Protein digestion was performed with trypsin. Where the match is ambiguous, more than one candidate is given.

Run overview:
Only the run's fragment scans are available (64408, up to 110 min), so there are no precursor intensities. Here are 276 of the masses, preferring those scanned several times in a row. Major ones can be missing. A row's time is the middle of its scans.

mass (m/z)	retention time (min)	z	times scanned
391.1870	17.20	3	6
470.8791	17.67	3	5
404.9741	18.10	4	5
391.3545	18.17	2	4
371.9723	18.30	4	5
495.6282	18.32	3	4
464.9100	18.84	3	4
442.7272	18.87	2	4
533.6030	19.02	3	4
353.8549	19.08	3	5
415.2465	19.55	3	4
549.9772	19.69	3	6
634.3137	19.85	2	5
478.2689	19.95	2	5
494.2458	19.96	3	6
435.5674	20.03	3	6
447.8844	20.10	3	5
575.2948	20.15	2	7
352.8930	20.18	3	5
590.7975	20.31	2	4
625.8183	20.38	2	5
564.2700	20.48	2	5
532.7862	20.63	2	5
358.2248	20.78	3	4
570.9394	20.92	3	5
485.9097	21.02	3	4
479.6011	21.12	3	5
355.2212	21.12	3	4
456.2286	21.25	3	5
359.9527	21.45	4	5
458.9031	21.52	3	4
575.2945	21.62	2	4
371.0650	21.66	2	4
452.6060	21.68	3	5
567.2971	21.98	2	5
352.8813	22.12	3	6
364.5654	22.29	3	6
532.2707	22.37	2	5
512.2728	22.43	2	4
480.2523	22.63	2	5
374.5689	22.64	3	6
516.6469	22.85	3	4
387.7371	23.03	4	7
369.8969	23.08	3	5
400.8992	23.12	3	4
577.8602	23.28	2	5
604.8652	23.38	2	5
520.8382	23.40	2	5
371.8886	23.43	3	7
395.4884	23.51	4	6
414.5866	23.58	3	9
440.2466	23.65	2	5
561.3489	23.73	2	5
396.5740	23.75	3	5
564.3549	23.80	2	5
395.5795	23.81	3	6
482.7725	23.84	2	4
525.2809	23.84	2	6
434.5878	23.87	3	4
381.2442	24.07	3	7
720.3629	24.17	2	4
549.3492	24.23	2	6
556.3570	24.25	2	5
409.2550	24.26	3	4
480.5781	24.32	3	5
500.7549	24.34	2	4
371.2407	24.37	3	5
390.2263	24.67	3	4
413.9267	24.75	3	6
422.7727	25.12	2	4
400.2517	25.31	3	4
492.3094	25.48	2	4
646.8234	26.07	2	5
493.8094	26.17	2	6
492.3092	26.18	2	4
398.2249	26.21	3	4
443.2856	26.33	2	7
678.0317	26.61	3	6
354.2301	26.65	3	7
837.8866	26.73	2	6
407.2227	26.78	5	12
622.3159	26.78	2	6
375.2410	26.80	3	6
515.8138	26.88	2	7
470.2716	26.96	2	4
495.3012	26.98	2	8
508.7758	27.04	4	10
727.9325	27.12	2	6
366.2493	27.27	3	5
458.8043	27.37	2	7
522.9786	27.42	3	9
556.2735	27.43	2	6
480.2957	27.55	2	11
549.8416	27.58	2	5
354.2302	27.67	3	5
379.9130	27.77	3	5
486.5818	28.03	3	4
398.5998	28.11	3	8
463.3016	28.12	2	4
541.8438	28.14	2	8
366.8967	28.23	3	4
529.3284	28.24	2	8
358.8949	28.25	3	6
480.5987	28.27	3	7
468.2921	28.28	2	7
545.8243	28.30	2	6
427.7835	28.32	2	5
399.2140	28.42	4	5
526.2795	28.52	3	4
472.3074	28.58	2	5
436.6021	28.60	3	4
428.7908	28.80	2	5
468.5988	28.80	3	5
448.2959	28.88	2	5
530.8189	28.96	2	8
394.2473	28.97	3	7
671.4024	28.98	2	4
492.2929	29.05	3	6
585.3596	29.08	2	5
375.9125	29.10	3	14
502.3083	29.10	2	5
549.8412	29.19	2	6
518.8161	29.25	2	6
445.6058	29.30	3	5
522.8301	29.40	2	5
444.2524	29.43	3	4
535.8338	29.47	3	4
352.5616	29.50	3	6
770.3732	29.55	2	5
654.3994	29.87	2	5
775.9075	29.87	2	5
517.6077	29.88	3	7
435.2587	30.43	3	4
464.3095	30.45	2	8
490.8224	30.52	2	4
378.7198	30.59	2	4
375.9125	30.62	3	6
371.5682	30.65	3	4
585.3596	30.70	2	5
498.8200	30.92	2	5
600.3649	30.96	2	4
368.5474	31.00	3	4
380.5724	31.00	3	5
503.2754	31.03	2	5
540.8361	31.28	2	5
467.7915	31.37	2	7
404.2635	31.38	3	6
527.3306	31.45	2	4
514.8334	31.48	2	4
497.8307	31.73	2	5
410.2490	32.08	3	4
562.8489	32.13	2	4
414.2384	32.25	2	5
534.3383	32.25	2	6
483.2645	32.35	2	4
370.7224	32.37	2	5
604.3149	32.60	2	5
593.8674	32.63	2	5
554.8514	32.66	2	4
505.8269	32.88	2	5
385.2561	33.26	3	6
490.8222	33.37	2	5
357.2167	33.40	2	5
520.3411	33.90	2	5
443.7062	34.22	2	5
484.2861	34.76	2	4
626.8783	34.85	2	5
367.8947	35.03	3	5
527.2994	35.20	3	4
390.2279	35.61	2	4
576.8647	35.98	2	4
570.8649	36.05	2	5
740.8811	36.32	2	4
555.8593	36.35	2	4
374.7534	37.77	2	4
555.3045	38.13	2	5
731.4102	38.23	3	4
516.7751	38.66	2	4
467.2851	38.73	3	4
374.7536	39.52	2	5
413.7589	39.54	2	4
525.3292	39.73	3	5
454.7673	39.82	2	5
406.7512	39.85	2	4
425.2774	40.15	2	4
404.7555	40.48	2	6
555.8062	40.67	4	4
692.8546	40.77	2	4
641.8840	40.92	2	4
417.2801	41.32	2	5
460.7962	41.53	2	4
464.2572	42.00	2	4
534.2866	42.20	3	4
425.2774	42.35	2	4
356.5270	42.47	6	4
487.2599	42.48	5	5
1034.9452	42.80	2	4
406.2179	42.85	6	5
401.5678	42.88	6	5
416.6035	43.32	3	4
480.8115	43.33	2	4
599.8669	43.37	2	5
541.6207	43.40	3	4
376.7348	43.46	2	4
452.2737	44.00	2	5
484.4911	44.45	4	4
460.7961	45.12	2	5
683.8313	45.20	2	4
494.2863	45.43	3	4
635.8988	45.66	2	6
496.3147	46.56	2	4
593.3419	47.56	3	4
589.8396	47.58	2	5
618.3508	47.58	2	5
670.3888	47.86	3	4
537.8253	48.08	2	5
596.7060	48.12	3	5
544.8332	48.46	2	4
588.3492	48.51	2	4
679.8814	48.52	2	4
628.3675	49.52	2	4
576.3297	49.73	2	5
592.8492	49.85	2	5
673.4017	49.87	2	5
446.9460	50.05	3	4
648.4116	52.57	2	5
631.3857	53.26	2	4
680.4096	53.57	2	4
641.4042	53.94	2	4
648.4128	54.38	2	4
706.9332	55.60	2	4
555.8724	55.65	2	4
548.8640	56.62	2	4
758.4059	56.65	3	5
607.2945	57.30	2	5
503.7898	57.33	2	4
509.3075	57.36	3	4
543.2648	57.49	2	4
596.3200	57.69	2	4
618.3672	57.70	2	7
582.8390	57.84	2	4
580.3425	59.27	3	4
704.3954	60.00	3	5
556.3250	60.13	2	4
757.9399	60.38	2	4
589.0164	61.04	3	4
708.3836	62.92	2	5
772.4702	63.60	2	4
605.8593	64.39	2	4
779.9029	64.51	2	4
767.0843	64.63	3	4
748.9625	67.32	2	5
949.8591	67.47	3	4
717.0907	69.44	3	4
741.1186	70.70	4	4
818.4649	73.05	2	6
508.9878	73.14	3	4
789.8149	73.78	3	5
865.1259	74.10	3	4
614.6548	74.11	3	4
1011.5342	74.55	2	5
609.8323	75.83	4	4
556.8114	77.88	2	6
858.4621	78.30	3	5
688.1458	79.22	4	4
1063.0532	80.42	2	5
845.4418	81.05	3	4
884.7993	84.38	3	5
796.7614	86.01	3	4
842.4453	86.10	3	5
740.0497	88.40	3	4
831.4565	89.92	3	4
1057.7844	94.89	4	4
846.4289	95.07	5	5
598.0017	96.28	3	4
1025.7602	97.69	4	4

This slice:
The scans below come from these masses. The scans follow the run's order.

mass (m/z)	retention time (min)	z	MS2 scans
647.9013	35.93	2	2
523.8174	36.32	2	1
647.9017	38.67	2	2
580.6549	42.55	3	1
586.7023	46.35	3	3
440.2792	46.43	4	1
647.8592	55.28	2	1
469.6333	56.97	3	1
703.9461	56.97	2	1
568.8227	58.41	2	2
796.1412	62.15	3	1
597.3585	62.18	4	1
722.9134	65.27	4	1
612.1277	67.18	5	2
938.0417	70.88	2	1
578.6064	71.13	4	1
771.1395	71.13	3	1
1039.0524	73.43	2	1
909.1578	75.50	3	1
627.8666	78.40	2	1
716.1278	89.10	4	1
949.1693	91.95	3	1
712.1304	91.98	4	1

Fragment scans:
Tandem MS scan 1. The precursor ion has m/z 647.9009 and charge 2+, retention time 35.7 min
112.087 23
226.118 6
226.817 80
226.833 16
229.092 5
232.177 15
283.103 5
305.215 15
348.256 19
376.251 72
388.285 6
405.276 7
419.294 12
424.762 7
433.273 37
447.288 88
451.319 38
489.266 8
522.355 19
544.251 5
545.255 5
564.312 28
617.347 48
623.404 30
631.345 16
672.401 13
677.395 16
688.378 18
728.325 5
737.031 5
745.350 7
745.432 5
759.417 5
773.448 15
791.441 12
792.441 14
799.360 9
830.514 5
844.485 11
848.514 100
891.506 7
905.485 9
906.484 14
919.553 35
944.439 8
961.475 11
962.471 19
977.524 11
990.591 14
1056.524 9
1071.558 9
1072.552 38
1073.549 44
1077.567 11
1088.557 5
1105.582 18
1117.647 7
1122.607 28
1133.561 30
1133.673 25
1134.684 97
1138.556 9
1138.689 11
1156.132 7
Peak labels: y1 +K(+304.21) at 451.319, y2 +A at 522.355, y3 +T at 623.404, y5 +PQ at 848.514, y5++ at 424.762, y6 +A at 919.553, b1 +(+304.21)-A at 376.251, b2 +A at 447.288, b4 +PQ at 672.401, b5 +T at 773.448, b6 +A at 844.485, a1 at 348.256, a2 at 419.294, intact tag at 305.215
Best match: (+304.21)-AAPQTAK(+304.21)
Confidence in the match: 0.95

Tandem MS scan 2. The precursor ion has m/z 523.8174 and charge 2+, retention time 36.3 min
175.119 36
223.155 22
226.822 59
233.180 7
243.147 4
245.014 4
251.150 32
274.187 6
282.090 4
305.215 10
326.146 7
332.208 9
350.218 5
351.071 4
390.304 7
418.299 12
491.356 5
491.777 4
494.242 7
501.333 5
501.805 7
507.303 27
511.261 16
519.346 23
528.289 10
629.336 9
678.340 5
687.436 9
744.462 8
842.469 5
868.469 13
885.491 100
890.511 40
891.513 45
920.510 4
Peak labels: y1 +R at 175.119, y5 at 528.289, y6 +T at 629.336, b1 +(+304.21)-L at 418.299, b2 +T at 519.346, b4 +PA at 687.436, b5 +G at 744.462, y5-NH3 at 511.261, b2-H2O at 501.333, a1 at 390.304, a2 at 491.356, intact tag at 305.215
Best match: (+304.21)-LTPAGQR
Confidence in the match: 0.80

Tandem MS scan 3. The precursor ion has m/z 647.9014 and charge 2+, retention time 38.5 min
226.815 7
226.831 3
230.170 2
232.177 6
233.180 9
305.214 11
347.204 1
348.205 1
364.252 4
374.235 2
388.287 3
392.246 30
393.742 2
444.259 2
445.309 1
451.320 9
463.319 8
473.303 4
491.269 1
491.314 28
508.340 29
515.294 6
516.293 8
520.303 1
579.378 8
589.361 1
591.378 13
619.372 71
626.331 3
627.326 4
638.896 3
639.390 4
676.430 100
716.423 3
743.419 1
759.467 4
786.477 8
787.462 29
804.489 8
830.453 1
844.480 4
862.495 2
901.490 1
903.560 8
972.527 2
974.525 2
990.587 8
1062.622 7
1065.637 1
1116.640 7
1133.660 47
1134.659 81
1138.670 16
Peak labels: y1 +K(+304.21) at 451.320, y2 +G at 508.340, y3 +A at 579.378, y4 +P at 676.430, y5 +Q at 804.489, y6 +V at 903.560, b1 +(+304.21)-S at 392.246, b2 +V at 491.314, b3 +Q at 619.372, b4 +P at 716.423, b5 +A at 787.462, b6 +G at 844.480, b2-H2O at 473.303, a1 at 364.252, a2 at 463.319, a3 at 591.378, a5 at 759.467, parent-H2O++ at 638.896, parent-NH3++ at 639.390, intact tag at 305.214
Best match: (+304.21)-SVQPAGK(+304.21)
Confidence in the match: 0.99

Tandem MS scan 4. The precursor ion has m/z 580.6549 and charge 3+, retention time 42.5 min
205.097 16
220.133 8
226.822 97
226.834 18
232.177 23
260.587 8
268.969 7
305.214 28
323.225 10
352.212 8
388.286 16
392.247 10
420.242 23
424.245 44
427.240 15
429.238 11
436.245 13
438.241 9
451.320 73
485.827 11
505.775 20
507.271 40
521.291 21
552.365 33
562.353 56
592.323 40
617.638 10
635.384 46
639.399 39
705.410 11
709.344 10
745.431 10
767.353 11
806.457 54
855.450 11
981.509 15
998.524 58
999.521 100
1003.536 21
Peak labels: none made
Best match: no confident match

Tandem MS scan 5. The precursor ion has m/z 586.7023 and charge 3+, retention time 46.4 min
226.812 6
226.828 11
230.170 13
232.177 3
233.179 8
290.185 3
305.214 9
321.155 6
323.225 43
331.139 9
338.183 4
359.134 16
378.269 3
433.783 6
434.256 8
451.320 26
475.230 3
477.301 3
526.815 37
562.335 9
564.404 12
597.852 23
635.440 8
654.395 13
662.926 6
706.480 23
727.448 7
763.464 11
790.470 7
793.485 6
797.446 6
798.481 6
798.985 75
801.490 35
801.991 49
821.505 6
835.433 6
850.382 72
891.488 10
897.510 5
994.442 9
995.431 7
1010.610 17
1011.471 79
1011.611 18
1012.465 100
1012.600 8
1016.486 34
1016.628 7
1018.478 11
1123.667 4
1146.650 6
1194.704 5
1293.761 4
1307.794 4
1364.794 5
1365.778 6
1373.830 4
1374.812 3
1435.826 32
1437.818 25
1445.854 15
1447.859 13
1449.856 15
Peak labels: y1 +K(+304.21) at 451.320, y2 +I at 564.404, y3 +A at 635.440, y4 +A at 706.480, y5 +D at 821.505, y7++ +K(+304.21)A at 662.926, b1 +(+304.21)-E at 434.256, b2++ +K(+304.21) at 433.783, b4++ +AD at 526.815, b5 +A at 1123.667, b5++ at 562.335, b6 +A at 1194.704, b6++ at 597.852, b7++ +I at 654.395, intact tag at 305.214
Best match: (+304.21)-EK(+304.21)ADAAIK(+304.21)
Confidence in the match: 0.99

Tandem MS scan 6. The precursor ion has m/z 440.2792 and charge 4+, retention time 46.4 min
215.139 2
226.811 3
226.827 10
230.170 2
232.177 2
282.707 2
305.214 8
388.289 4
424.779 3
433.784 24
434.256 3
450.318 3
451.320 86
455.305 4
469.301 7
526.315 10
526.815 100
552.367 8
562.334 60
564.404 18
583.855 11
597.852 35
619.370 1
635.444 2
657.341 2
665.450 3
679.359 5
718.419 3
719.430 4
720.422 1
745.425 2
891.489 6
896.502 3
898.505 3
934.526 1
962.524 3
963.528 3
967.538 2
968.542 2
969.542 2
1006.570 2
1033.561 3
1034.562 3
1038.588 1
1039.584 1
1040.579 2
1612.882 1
Same neutral mass as scan 5, at another charge and at about the same time. The peaks in common include scan 5's b1, b2++, b4++, b5++, b6++, y1, y2 and y3.
Peak labels: y1 +K(+304.21) at 451.320, y2 +I at 564.404, y2++ at 282.707, y3 +A at 635.444, b1 +(+304.21)-E at 434.256, b2++ +K(+304.21) at 433.784, b3++ +A at 469.301, b4++ +D at 526.815, b5++ +A at 562.334, b6++ +A at 597.852, b2-H2O++ at 424.779, int(K(+304.21)AD) at 619.370, intact tag at 305.214
Best match: (+304.21)-EK(+304.21)ADAAIK(+304.21)
Confidence in the match: 0.99

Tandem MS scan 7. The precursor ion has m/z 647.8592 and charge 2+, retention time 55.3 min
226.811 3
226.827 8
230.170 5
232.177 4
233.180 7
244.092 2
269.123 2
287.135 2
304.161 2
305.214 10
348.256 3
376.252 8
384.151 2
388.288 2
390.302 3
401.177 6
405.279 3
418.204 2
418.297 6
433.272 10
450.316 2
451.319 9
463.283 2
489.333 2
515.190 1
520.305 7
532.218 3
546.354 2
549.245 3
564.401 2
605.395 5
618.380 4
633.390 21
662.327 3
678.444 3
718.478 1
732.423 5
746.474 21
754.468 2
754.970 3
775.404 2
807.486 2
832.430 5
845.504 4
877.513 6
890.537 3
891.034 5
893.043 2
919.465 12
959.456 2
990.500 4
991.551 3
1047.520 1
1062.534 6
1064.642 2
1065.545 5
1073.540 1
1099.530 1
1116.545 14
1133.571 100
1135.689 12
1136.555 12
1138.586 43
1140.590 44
Peak labels: y2 +ER at 304.161, y3 +N at 418.204, y4 +M at 549.245, y5 +L at 662.327, y6 +L at 775.404, y7 +G at 832.430, y8 +S at 919.465, b1 +(+304.21)-A at 376.252, b2 +S at 463.283, b3 +G at 520.305, b4 +L at 633.390, b5 +L at 746.474, b6 +M at 877.513, b7 +N at 991.551, y2-NH3 at 287.135, y3-NH3 at 401.177, y4-NH3 at 532.218, a1 at 348.256, a4 at 605.395, a5 at 718.478, intact tag at 305.214
Best match: (+304.21)-ASGLLMNER
Confidence in the match: 0.99

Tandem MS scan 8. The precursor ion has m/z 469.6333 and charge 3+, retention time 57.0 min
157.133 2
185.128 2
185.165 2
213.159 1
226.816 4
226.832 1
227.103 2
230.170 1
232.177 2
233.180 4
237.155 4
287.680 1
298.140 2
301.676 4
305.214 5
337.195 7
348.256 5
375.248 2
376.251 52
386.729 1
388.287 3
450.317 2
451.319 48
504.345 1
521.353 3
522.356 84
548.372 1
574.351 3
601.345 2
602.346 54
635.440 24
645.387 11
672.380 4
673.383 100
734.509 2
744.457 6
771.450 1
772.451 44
Peak labels: y1 +K(+304.21) at 451.319, y2 +A at 522.356, y3 +I at 635.440, y4 +V at 734.509, b1 +(+304.21)-A at 376.251, b3 +PE at 602.346, b4 +A at 673.383, b5 +V at 772.451, y2-H2O at 504.345, a1 at 348.256, a3 at 574.351, a4 at 645.387, a5 at 744.457, int(IA-CO) at 157.133, int(IA) at 185.128, int(VI-CO) at 185.165, int(VI) at 213.159, int(PE) at 227.103, int(PEA) at 298.140, intact tag at 305.214
Best match: (+304.21)-APEAVIAK(+304.21)
Confidence in the match: 0.99

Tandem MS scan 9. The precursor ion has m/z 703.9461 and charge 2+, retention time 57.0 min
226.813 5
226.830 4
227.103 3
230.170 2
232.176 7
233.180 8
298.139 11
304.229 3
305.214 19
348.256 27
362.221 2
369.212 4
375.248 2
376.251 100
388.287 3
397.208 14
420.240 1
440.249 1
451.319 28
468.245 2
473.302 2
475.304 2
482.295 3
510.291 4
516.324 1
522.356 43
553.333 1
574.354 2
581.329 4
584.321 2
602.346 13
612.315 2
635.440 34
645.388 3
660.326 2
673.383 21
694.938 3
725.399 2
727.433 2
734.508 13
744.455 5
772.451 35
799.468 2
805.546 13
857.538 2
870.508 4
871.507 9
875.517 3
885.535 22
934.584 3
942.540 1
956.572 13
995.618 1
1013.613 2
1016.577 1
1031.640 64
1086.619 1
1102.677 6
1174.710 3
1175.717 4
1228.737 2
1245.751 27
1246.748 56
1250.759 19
The same neutral mass as scan 8, in a different charge state and at about the same time. Shared peaks include scan 8's b1, b3, b4, b5, y1, y2, y3 and y4.
Peak labels: y1 +K(+304.21) at 451.319, y2 +A at 522.356, y3 +I at 635.440, y4 +V at 734.508, y5 +A at 805.546, y6 +E at 934.584, y7 +P at 1031.640, y7++ at 516.324, b1 +(+304.21)-A at 376.251, b2 +P at 473.302, b3 +E at 602.346, b4 +A at 673.383, b5 +V at 772.451, b6 +I at 885.535, b7 +A at 956.572, a1 at 348.256, a3 at 574.354, a4 at 645.388, a5 at 744.455, a6 at 857.538, parent-H2O++ at 694.938, int(PE) at 227.103, int(PEA) at 298.139, int(PEAV) at 397.208, int(PEAVI) at 510.291, int(PEAVIA) at 581.329, intact tag at 305.214
Best match: (+304.21)-APEAVIAK(+304.21)
Confidence in the match: 0.99

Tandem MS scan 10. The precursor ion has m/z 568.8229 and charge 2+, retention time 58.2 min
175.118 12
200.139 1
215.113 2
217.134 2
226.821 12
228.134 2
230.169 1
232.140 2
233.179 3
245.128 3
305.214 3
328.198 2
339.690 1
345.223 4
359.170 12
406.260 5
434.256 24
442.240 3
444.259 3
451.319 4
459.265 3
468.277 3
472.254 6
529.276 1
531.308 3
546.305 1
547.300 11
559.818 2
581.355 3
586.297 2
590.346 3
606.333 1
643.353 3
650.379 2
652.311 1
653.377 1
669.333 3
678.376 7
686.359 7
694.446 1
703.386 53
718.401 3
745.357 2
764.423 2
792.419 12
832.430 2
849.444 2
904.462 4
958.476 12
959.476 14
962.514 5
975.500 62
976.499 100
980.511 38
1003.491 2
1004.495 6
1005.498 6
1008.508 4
Peak labels: y1 +R at 175.118, y2 +G at 232.140, y3 +L at 345.223, y4 +N at 459.265, y5 +F at 606.333, y6 +P at 703.386, b1 +(+304.21)-E at 434.256, b2 +P at 531.308, b3 +F at 678.376, b4 +N at 792.419, b6 +LG at 962.514, y2-NH3 at 215.113, y3-NH3 at 328.198, y4-NH3 at 442.240, y6-NH3 at 686.359, a1 at 406.260, a3 at 650.379, a4 at 764.423, parent-H2O++ at 559.818, int(PFN) at 359.170, int(PFNL) at 472.254, int(PFNLG) at 529.276, intact tag at 305.214
Best match: (+304.21)-EPFNLGR
Confidence in the match: 0.99

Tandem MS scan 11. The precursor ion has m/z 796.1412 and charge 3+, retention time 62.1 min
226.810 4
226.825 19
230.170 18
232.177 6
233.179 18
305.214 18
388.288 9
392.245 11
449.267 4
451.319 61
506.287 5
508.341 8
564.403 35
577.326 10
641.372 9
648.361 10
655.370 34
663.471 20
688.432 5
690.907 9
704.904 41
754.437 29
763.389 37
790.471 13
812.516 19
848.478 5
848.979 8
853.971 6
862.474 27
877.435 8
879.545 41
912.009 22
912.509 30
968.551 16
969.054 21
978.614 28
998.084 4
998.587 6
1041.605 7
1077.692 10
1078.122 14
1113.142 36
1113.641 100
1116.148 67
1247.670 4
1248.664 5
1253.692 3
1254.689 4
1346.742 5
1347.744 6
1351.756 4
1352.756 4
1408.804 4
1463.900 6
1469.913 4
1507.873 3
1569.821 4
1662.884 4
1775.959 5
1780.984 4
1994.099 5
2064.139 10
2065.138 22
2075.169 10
Peak labels: y1 +K(+304.21) at 451.319, y2 +I at 564.403, y3 +V at 663.471, y5 +SE at 879.545, y6 +V at 978.614, y9++ +NK(+304.21)V at 812.516, y14++ at 998.084, b1 +(+304.21)-S at 392.245, b2 +G at 449.267, b3 +G at 506.287, b4 +A at 577.326, b5 +A at 648.361, b6 +D at 763.389, b7 +N at 877.435, b8++ +K(+304.21) at 655.370, b9 +V at 1408.804, b9++ at 704.904, b10 +V at 1507.873, b10++ at 754.437, b12++ +SE at 862.474, b13++ +V at 912.009, b14++ +I at 968.551, parent-NH3+++ at 790.471, intact tag at 305.214, b13++ iso1 at 912.509, b14++ iso1 at 969.054, y14++ iso1 at 998.587
Best match: (+304.21)-SGGAADNK(+304.21)VVSEVIK(+304.21)
Confidence in the match: 0.99

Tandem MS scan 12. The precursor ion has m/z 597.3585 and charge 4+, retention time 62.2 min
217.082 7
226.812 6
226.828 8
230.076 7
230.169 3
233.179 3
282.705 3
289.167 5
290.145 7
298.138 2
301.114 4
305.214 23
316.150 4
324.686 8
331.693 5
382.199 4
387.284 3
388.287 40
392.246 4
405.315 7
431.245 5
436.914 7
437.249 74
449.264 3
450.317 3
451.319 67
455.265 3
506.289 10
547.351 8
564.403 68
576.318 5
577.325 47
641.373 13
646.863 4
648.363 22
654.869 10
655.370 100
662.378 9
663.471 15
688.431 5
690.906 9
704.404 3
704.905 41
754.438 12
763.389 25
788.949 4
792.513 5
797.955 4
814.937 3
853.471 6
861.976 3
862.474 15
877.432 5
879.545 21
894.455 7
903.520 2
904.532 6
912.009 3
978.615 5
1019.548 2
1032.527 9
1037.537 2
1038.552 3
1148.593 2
Same neutral mass as scan 11, in a different charge state and at about the same time. The peaks in common include scan 11's b10++, b12++, b13++, y1, y2, y3, y5 and y6.
Peak labels: y1 +K(+304.21) at 451.319, y2 +I at 564.403, y2++ at 282.705, y3 +V at 663.471, y4 +E at 792.513, y5 +S at 879.545, y6 +V at 978.615, b1 +(+304.21)-S at 392.246, b2 +G at 449.264, b3 +G at 506.289, b4 +A at 577.325, b5 +A at 648.363, b6 +D at 763.389, b7 +N at 877.432, b8++ +K(+304.21) at 655.370, b9++ +V at 704.905, b10++ +V at 754.438, b11++ +S at 797.955, b12++ +E at 862.474, b13++ +V at 912.009, b8-NH3++ at 646.863, b11-H2O++ at 788.949, b12-H2O++ at 853.471, int(SE) at 217.082, int(DN) at 230.076, int(VSE-H2O) at 298.138, int(ADN) at 301.114, int(VSE) at 316.150, int(NK(+304.21)) at 547.351, int(DNK(+304.21)) at 662.378, intact tag at 305.214
Best match: (+304.21)-SGGAADNK(+304.21)VVSEVIK(+304.21)
Confidence in the match: 0.99

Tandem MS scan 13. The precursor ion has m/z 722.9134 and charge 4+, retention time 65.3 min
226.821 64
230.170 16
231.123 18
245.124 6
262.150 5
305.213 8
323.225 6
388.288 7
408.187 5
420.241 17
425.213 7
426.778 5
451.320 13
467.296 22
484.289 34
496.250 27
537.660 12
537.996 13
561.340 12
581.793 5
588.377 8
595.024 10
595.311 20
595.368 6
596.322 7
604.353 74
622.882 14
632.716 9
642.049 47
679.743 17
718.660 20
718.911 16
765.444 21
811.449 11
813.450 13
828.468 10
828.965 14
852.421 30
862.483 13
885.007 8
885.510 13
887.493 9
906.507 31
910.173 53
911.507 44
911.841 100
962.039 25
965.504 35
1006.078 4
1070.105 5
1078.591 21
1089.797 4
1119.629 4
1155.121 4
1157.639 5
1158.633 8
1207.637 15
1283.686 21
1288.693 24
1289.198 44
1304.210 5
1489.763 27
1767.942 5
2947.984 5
Peak labels: y2 +SR at 262.150, y3 +Y at 425.213, y4 +A at 496.250, y7 +EQV at 852.421, y8 +L at 965.504, y9 +I at 1078.591, y10 +E at 1207.637, y13 +PNA at 1489.763, b1 +(+304.21)-D at 420.241, b2++ +K(+304.21) at 426.778, b3++ +D at 484.289, b4+++ +K(+304.21) at 467.296, b6+++ +PN at 537.660, b7+++ +A at 561.340, b8+++ +E at 604.353, b9+++ +I at 642.049, b10+++ +L at 679.743, b12+++ +EQ at 765.444, y2-NH3 at 245.124, y3-NH3 at 408.187, parent-NH3++++ at 718.660, intact tag at 305.213, b6+++ iso1 at 537.996, parent-NH3++++ iso1 at 718.911
Best match: (+304.21)-DK(+304.21)DK(+304.21)PNAEILEQVAYSR
Confidence in the match: 0.99

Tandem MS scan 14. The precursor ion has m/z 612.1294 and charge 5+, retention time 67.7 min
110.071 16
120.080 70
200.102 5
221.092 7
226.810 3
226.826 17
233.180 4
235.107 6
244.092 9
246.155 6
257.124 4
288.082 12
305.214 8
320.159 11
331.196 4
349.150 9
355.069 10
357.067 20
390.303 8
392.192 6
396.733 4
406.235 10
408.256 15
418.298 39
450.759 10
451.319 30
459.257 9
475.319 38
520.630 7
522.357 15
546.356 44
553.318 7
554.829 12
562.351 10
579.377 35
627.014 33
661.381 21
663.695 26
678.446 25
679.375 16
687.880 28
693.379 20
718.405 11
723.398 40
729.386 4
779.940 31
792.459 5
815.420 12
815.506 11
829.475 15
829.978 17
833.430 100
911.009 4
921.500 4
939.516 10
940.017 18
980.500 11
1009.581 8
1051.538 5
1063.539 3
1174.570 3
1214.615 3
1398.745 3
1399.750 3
Peak labels: y1 +K(+304.21) at 451.319, y2 +Q at 579.377, y3 +V at 678.446, y4 +H at 815.506, y4++ at 408.256, y6 +GH at 1009.581, y7++ +V at 554.829, y9++ +HE at 687.880, y10++ +A at 723.398, y11++ +I at 779.940, y12++ +V at 829.475, y12+++ at 553.318, y13++ +Y at 911.009, y14++ +G at 939.516, b1 +(+304.21)-L at 418.298, b2 +G at 475.319, b3 +A at 546.356, b4 +D at 661.381, b5 +G at 718.405, b6 +D at 833.430, b7 +F at 980.500, b8 +A at 1051.538, y2-NH3 at 562.351, b6-H2O at 815.420, a1 at 390.303, int(AQ) at 200.102, int(GY) at 221.092, int(GAD) at 244.092, int(AQG) at 257.124, int(DGD) at 288.082, int(GYV) at 320.159, int(QGY) at 349.150, imm H at 110.071, imm F at 120.080, intact tag at 305.214, y12++ iso1 at 829.978, y14++ iso1 at 940.017
Best match: (+304.21)-LGADGDFAQGYVIAHEVGHHVQK(+304.21)
Confidence in the match: 0.99

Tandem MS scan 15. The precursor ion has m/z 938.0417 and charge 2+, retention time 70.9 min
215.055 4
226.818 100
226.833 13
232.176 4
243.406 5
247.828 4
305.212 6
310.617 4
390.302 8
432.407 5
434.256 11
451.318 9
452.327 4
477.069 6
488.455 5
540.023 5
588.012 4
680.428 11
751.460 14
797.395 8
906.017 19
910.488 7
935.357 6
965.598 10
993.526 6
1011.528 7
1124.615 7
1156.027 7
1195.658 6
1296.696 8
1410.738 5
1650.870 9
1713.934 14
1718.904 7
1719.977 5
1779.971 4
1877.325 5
Peak labels: y1 +K(+304.21) at 451.318, y3 +TQ at 680.428, y4 +A at 751.460, y6 +TI at 965.598, b1 +(+304.21)-E at 434.256, b4 +FES at 797.395, b5 +I at 910.488, b6 +T at 1011.528, b7 +I at 1124.615, b8 +A at 1195.658, b9 +T at 1296.696, b6-H2O at 993.526, intact tag at 305.212
Best match: (+304.21)-EFESITIATQK(+304.21)
Confidence in the match: 0.99

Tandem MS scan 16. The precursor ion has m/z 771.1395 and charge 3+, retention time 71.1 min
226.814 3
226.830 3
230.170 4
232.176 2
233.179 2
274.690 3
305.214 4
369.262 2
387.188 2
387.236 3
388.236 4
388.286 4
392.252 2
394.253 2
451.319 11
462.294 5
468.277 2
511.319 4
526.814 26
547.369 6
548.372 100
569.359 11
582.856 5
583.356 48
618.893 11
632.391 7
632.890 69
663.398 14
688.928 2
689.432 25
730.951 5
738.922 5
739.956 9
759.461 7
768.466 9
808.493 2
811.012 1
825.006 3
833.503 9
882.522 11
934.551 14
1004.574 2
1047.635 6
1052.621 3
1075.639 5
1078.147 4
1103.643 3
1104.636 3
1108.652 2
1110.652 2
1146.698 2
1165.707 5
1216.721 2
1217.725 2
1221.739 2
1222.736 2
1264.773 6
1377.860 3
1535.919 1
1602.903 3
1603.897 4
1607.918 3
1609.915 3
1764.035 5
Peak labels: y1 +K(+304.21) at 451.319, y2 +P at 548.372, y2++ at 274.690, y3 +D at 663.398, y5 +GI at 833.503, y6 +T at 934.551, y7 +I at 1047.635, y8 +V at 1146.698, b1++ +(+304.21)-K(+304.21) at 369.262, b3++ +GE at 462.294, b4 +E at 1052.621, b4++ at 526.814, b5 +L at 1165.707, b5++ at 583.356, b6 +V at 1264.773, b6++ at 632.890, b7 +I at 1377.860, b7++ at 689.432, b8++ +T at 739.956, b9 +G at 1535.919, b9++ at 768.466, b10++ +I at 825.006, b11 +D at 1764.035, b11++ at 882.522, y4-NH3 at 759.461, b8-H2O++ at 730.951, int(TGID) at 387.188, intact tag at 305.214
Best match: (+304.21)-K(+304.21)GEELVITGIDPK(+304.21)
Confidence in the match: 0.99

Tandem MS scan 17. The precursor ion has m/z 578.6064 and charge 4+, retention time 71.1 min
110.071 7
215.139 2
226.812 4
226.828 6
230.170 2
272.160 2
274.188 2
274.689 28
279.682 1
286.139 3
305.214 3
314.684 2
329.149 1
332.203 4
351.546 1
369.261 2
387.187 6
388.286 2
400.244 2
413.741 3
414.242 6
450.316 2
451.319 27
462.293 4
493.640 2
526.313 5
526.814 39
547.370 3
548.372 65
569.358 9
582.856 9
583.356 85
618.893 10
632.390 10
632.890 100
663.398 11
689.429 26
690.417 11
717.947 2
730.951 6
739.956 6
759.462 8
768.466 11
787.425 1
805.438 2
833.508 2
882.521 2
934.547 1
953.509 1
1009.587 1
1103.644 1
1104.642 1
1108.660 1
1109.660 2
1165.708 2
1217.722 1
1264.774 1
Same neutral mass as scan 16, at another charge and at about the same time. The peaks in common include that scan's b9++, b11++, y1, y2, y2++, y3, y5 and y6.
Peak labels: y1 +K(+304.21) at 451.319, y2 +P at 548.372, y2++ at 274.689, y3 +D at 663.398, y3++ at 332.203, y5 +GI at 833.508, y6 +T at 934.547, b1++ +(+304.21)-K(+304.21) at 369.261, b3++ +GE at 462.293, b4++ +E at 526.814, b5 +L at 1165.708, b5++ at 583.356, b6 +V at 1264.774, b6++ at 632.890, b7++ +I at 689.429, b8++ +T at 739.956, b9++ +G at 768.466, b11++ +ID at 882.521, y4-NH3 at 759.462, b8-H2O++ at 730.951, int(IT) at 215.139, int(ITG) at 272.160, int(GID) at 286.139, int(TGID) at 387.187, intact tag at 305.214
Best match: (+304.21)-K(+304.21)GEELVITGIDPK(+304.21)
Confidence in the match: 0.99

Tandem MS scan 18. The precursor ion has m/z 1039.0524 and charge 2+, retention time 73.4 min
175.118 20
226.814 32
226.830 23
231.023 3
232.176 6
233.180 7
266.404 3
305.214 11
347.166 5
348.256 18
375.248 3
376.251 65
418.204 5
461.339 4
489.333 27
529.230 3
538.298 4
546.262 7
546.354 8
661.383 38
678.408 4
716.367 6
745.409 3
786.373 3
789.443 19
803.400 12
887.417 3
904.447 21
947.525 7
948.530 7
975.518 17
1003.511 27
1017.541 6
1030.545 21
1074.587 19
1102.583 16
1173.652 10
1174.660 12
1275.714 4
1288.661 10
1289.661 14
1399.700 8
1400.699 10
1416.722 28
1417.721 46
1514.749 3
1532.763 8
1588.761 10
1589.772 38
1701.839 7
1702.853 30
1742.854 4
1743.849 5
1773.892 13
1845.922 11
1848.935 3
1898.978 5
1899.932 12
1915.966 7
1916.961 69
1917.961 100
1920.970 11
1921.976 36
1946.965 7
Peak labels: y1 +R at 175.118, y3 +GD at 347.166, y4 +A at 418.204, y5 +Q at 546.262, y7 +GL at 716.367, y8 +S at 803.400, y9 +T at 904.447, y10 +V at 1003.511, y11 +V at 1102.583, y12 +W at 1288.661, y13 +Q at 1416.722, y15 +GD at 1588.761, y16 +I at 1701.839, b1 +(+304.21)-A at 376.251, b2 +I at 489.333, b3 +G at 546.354, b4 +D at 661.383, b5 +Q at 789.443, b6 +W at 975.518, b7 +V at 1074.587, b8 +V at 1173.652, y5-NH3 at 529.230, y8-NH3 at 786.373, y9-NH3 at 887.417, y13-NH3 at 1399.700, a1 at 348.256, a2 at 461.339, a6 at 947.525, parent-NH3++ at 1030.545, intact tag at 305.214, a6 iso1 at 948.530, b8 iso1 at 1174.660, y12 iso1 at 1289.661, y13-NH3 iso1 at 1400.699, y13 iso1 at 1417.721
Best match: (+304.21)-AIGDQWVVTSGLQAGDR
Confidence in the match: 0.99

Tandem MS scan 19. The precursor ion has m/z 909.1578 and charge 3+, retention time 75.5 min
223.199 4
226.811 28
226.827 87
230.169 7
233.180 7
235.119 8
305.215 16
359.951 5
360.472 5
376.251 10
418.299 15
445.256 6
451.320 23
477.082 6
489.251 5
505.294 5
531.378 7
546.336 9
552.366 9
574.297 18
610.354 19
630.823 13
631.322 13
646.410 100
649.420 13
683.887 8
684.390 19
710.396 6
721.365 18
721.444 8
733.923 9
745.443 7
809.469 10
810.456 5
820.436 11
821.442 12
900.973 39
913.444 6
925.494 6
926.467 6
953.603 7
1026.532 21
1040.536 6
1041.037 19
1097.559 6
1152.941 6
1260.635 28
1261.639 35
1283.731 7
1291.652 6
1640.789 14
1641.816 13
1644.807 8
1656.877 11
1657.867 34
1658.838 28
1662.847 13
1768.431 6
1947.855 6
Peak labels: y1 +K(+304.21) at 451.320, y2 +T at 552.366, y4 +EE at 810.456, y6 +TD at 1026.532, y8 +PH at 1260.635, y8++ at 630.823, y15++ at 1040.536, b1 +(+304.21)-L at 418.299, b2 +L at 531.378, b3 +D at 646.410, b6 +PPL at 953.603, b8++ +HE at 610.354, b9++ +F at 683.887, int(PPLH) at 445.256, int(PPLHE) at 574.297, int(PPLHEF) at 721.365, intact tag at 305.215, y8++ iso1 at 631.322, y8 iso1 at 1261.639
Best match: (+304.21)-LLDPPLHEFVPHTDEETK(+304.21)
Confidence in the match: 0.99

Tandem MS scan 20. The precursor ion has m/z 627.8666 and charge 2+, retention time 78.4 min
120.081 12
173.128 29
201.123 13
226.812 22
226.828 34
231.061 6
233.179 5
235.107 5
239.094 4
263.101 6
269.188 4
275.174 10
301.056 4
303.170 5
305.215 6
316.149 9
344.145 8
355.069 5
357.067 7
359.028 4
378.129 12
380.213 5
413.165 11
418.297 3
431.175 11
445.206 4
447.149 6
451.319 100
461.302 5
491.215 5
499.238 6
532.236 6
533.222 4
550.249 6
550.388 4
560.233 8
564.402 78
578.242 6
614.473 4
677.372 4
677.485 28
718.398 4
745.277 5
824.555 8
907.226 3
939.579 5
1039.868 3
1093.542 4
Peak labels: y1 +K(+304.21) at 451.319, y2 +I at 564.402, y3 +L at 677.485, y4 +F at 824.555, y5 +D at 939.579, b2 +SL at 201.123, b3 +D at 316.149, b4 +D at 431.175, b5 +F at 578.242, b4-H2O at 413.165, b5-H2O at 560.233, a2 at 173.128, a5 at 550.249, int(DD) at 231.061, int(DF-CO) at 235.107, int(DF) at 263.101, int(LDD) at 344.145, int(DDF) at 378.129, int(LDDF) at 491.215, imm F at 120.081, intact tag at 305.215
Best match: SLDDFLIK(+304.21)
Confidence in the match: 0.99

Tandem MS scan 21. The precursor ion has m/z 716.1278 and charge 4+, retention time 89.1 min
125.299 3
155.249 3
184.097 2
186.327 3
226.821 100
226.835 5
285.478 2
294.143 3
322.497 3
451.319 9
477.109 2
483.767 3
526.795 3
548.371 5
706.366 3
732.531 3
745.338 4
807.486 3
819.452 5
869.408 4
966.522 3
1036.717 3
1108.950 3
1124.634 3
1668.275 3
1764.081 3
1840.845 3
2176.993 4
Peak labels: y1 +K(+304.21) at 451.319, y4 +VQE at 807.486, b5 at 706.366, b6 +L at 819.452, b7 +F at 966.522
Best match: (+304.21)-ADGGTLFLDELATAPMM(+15.99)VQEK(+304.21)
Confidence in the match: 0.50
Next best: (+304.21)-ADGGTLFLDELATAPM(+15.99)MVQEK(+304.21) [0.40]

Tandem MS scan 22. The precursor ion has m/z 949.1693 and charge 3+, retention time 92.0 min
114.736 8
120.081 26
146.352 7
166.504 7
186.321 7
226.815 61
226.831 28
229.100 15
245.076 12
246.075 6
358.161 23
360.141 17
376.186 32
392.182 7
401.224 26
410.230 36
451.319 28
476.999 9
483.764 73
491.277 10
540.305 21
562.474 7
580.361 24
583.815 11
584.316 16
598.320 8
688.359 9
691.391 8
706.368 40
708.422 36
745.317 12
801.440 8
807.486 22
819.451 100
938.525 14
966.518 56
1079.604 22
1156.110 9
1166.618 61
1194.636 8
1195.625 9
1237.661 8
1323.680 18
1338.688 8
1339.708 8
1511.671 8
Peak labels: y1 +K(+304.21) at 451.319, y2 +E at 580.361, y3 +Q at 708.422, y4 +V at 807.486, y5 +M at 938.525, y7 +PM at 1166.618, y7++ at 583.815, y8 +A at 1237.661, y9 +T at 1338.688, b2 +(+304.21)-AD at 491.277, b5 +GGT at 706.368, b6 +L at 819.451, b7 +F at 966.518, b8 +L at 1079.604, b9 +D at 1194.636, b10 +E at 1323.680, y3-NH3 at 691.391, b5-H2O at 688.359, b6-H2O at 801.440, int(PM) at 229.100, int(DE) at 245.076, int(LDE) at 358.161, int(PMM) at 360.141, int(FLD) at 376.186, imm F at 120.081, y7++ iso1 at 584.316
Best match: (+304.21)-ADGGTLFLDELATAPMMVQEK(+304.21)
Confidence in the match: 0.99

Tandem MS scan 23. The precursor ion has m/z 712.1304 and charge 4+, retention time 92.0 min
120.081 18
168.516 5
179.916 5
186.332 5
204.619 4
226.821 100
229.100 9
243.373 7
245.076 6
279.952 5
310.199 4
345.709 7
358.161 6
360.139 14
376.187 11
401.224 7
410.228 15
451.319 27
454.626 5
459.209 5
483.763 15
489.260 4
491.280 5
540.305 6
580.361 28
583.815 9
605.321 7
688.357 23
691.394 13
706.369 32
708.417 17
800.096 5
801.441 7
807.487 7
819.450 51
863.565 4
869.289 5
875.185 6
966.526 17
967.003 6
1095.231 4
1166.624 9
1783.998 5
Same neutral mass as scan 22, in a different charge state and at about the same time. The peaks in common include that scan's b6, b7, y1, y2, y3, y4, y7 and y7++.
Peak labels: y1 +K(+304.21) at 451.319, y2 +E at 580.361, y3 +Q at 708.417, y4 +V at 807.487, y7 +PMM at 1166.624, y7++ at 583.815, b2 +(+304.21)-AD at 491.280, b4 +GG at 605.321, b5 +T at 706.369, b6 +L at 819.450, b7 +F at 966.526, y3-NH3 at 691.394, y3-H2O++ at 345.709, b5-H2O at 688.357, b6-H2O at 801.441, int(PM) at 229.100, int(DE) at 245.076, int(LDE) at 358.161, int(PMM) at 360.139, int(FLD) at 376.187, int(PMMV) at 459.209, imm F at 120.081
Best match: (+304.21)-ADGGTLFLDELATAPMMVQEK(+304.21)
Confidence in the match: 0.99

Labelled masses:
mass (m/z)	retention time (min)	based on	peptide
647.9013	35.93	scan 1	(+304.21)-AAPQTAK(+304.21)
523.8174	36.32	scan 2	(+304.21)-LTPAGQR (uncertain)
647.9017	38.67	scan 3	(+304.21)-SVQPAGK(+304.21)
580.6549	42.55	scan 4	unknown
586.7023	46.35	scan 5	(+304.21)-EK(+304.21)ADAAIK(+304.21)
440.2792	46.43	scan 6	(+304.21)-EK(+304.21)ADAAIK(+304.21)
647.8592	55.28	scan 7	(+304.21)-ASGLLMNER
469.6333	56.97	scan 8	(+304.21)-APEAVIAK(+304.21)
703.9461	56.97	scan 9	(+304.21)-APEAVIAK(+304.21)
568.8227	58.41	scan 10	(+304.21)-EPFNLGR
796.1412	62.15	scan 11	(+304.21)-SGGAADNK(+304.21)VVSEVIK(+304.21)
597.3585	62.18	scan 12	(+304.21)-SGGAADNK(+304.21)VVSEVIK(+304.21)
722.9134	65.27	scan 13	(+304.21)-DK(+304.21)DK(+304.21)PNAEILEQVAYSR
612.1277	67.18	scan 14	(+304.21)-LGADGDFAQGYVIAHEVGHHVQK(+304.21)
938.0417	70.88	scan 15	(+304.21)-EFESITIATQK(+304.21)
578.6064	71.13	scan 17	(+304.21)-K(+304.21)GEELVITGIDPK(+304.21)
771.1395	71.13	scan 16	(+304.21)-K(+304.21)GEELVITGIDPK(+304.21)
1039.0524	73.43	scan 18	(+304.21)-AIGDQWVVTSGLQAGDR
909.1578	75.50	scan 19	(+304.21)-LLDPPLHEFVPHTDEETK(+304.21)
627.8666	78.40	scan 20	SLDDFLIK(+304.21)
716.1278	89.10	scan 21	(+304.21)-ADGGTLFLDELATAPMM(+15.99)VQEK(+304.21) (site uncertain)
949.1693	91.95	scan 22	(+304.21)-ADGGTLFLDELATAPMMVQEK(+304.21)
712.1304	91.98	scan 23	(+304.21)-ADGGTLFLDELATAPMMVQEK(+304.21)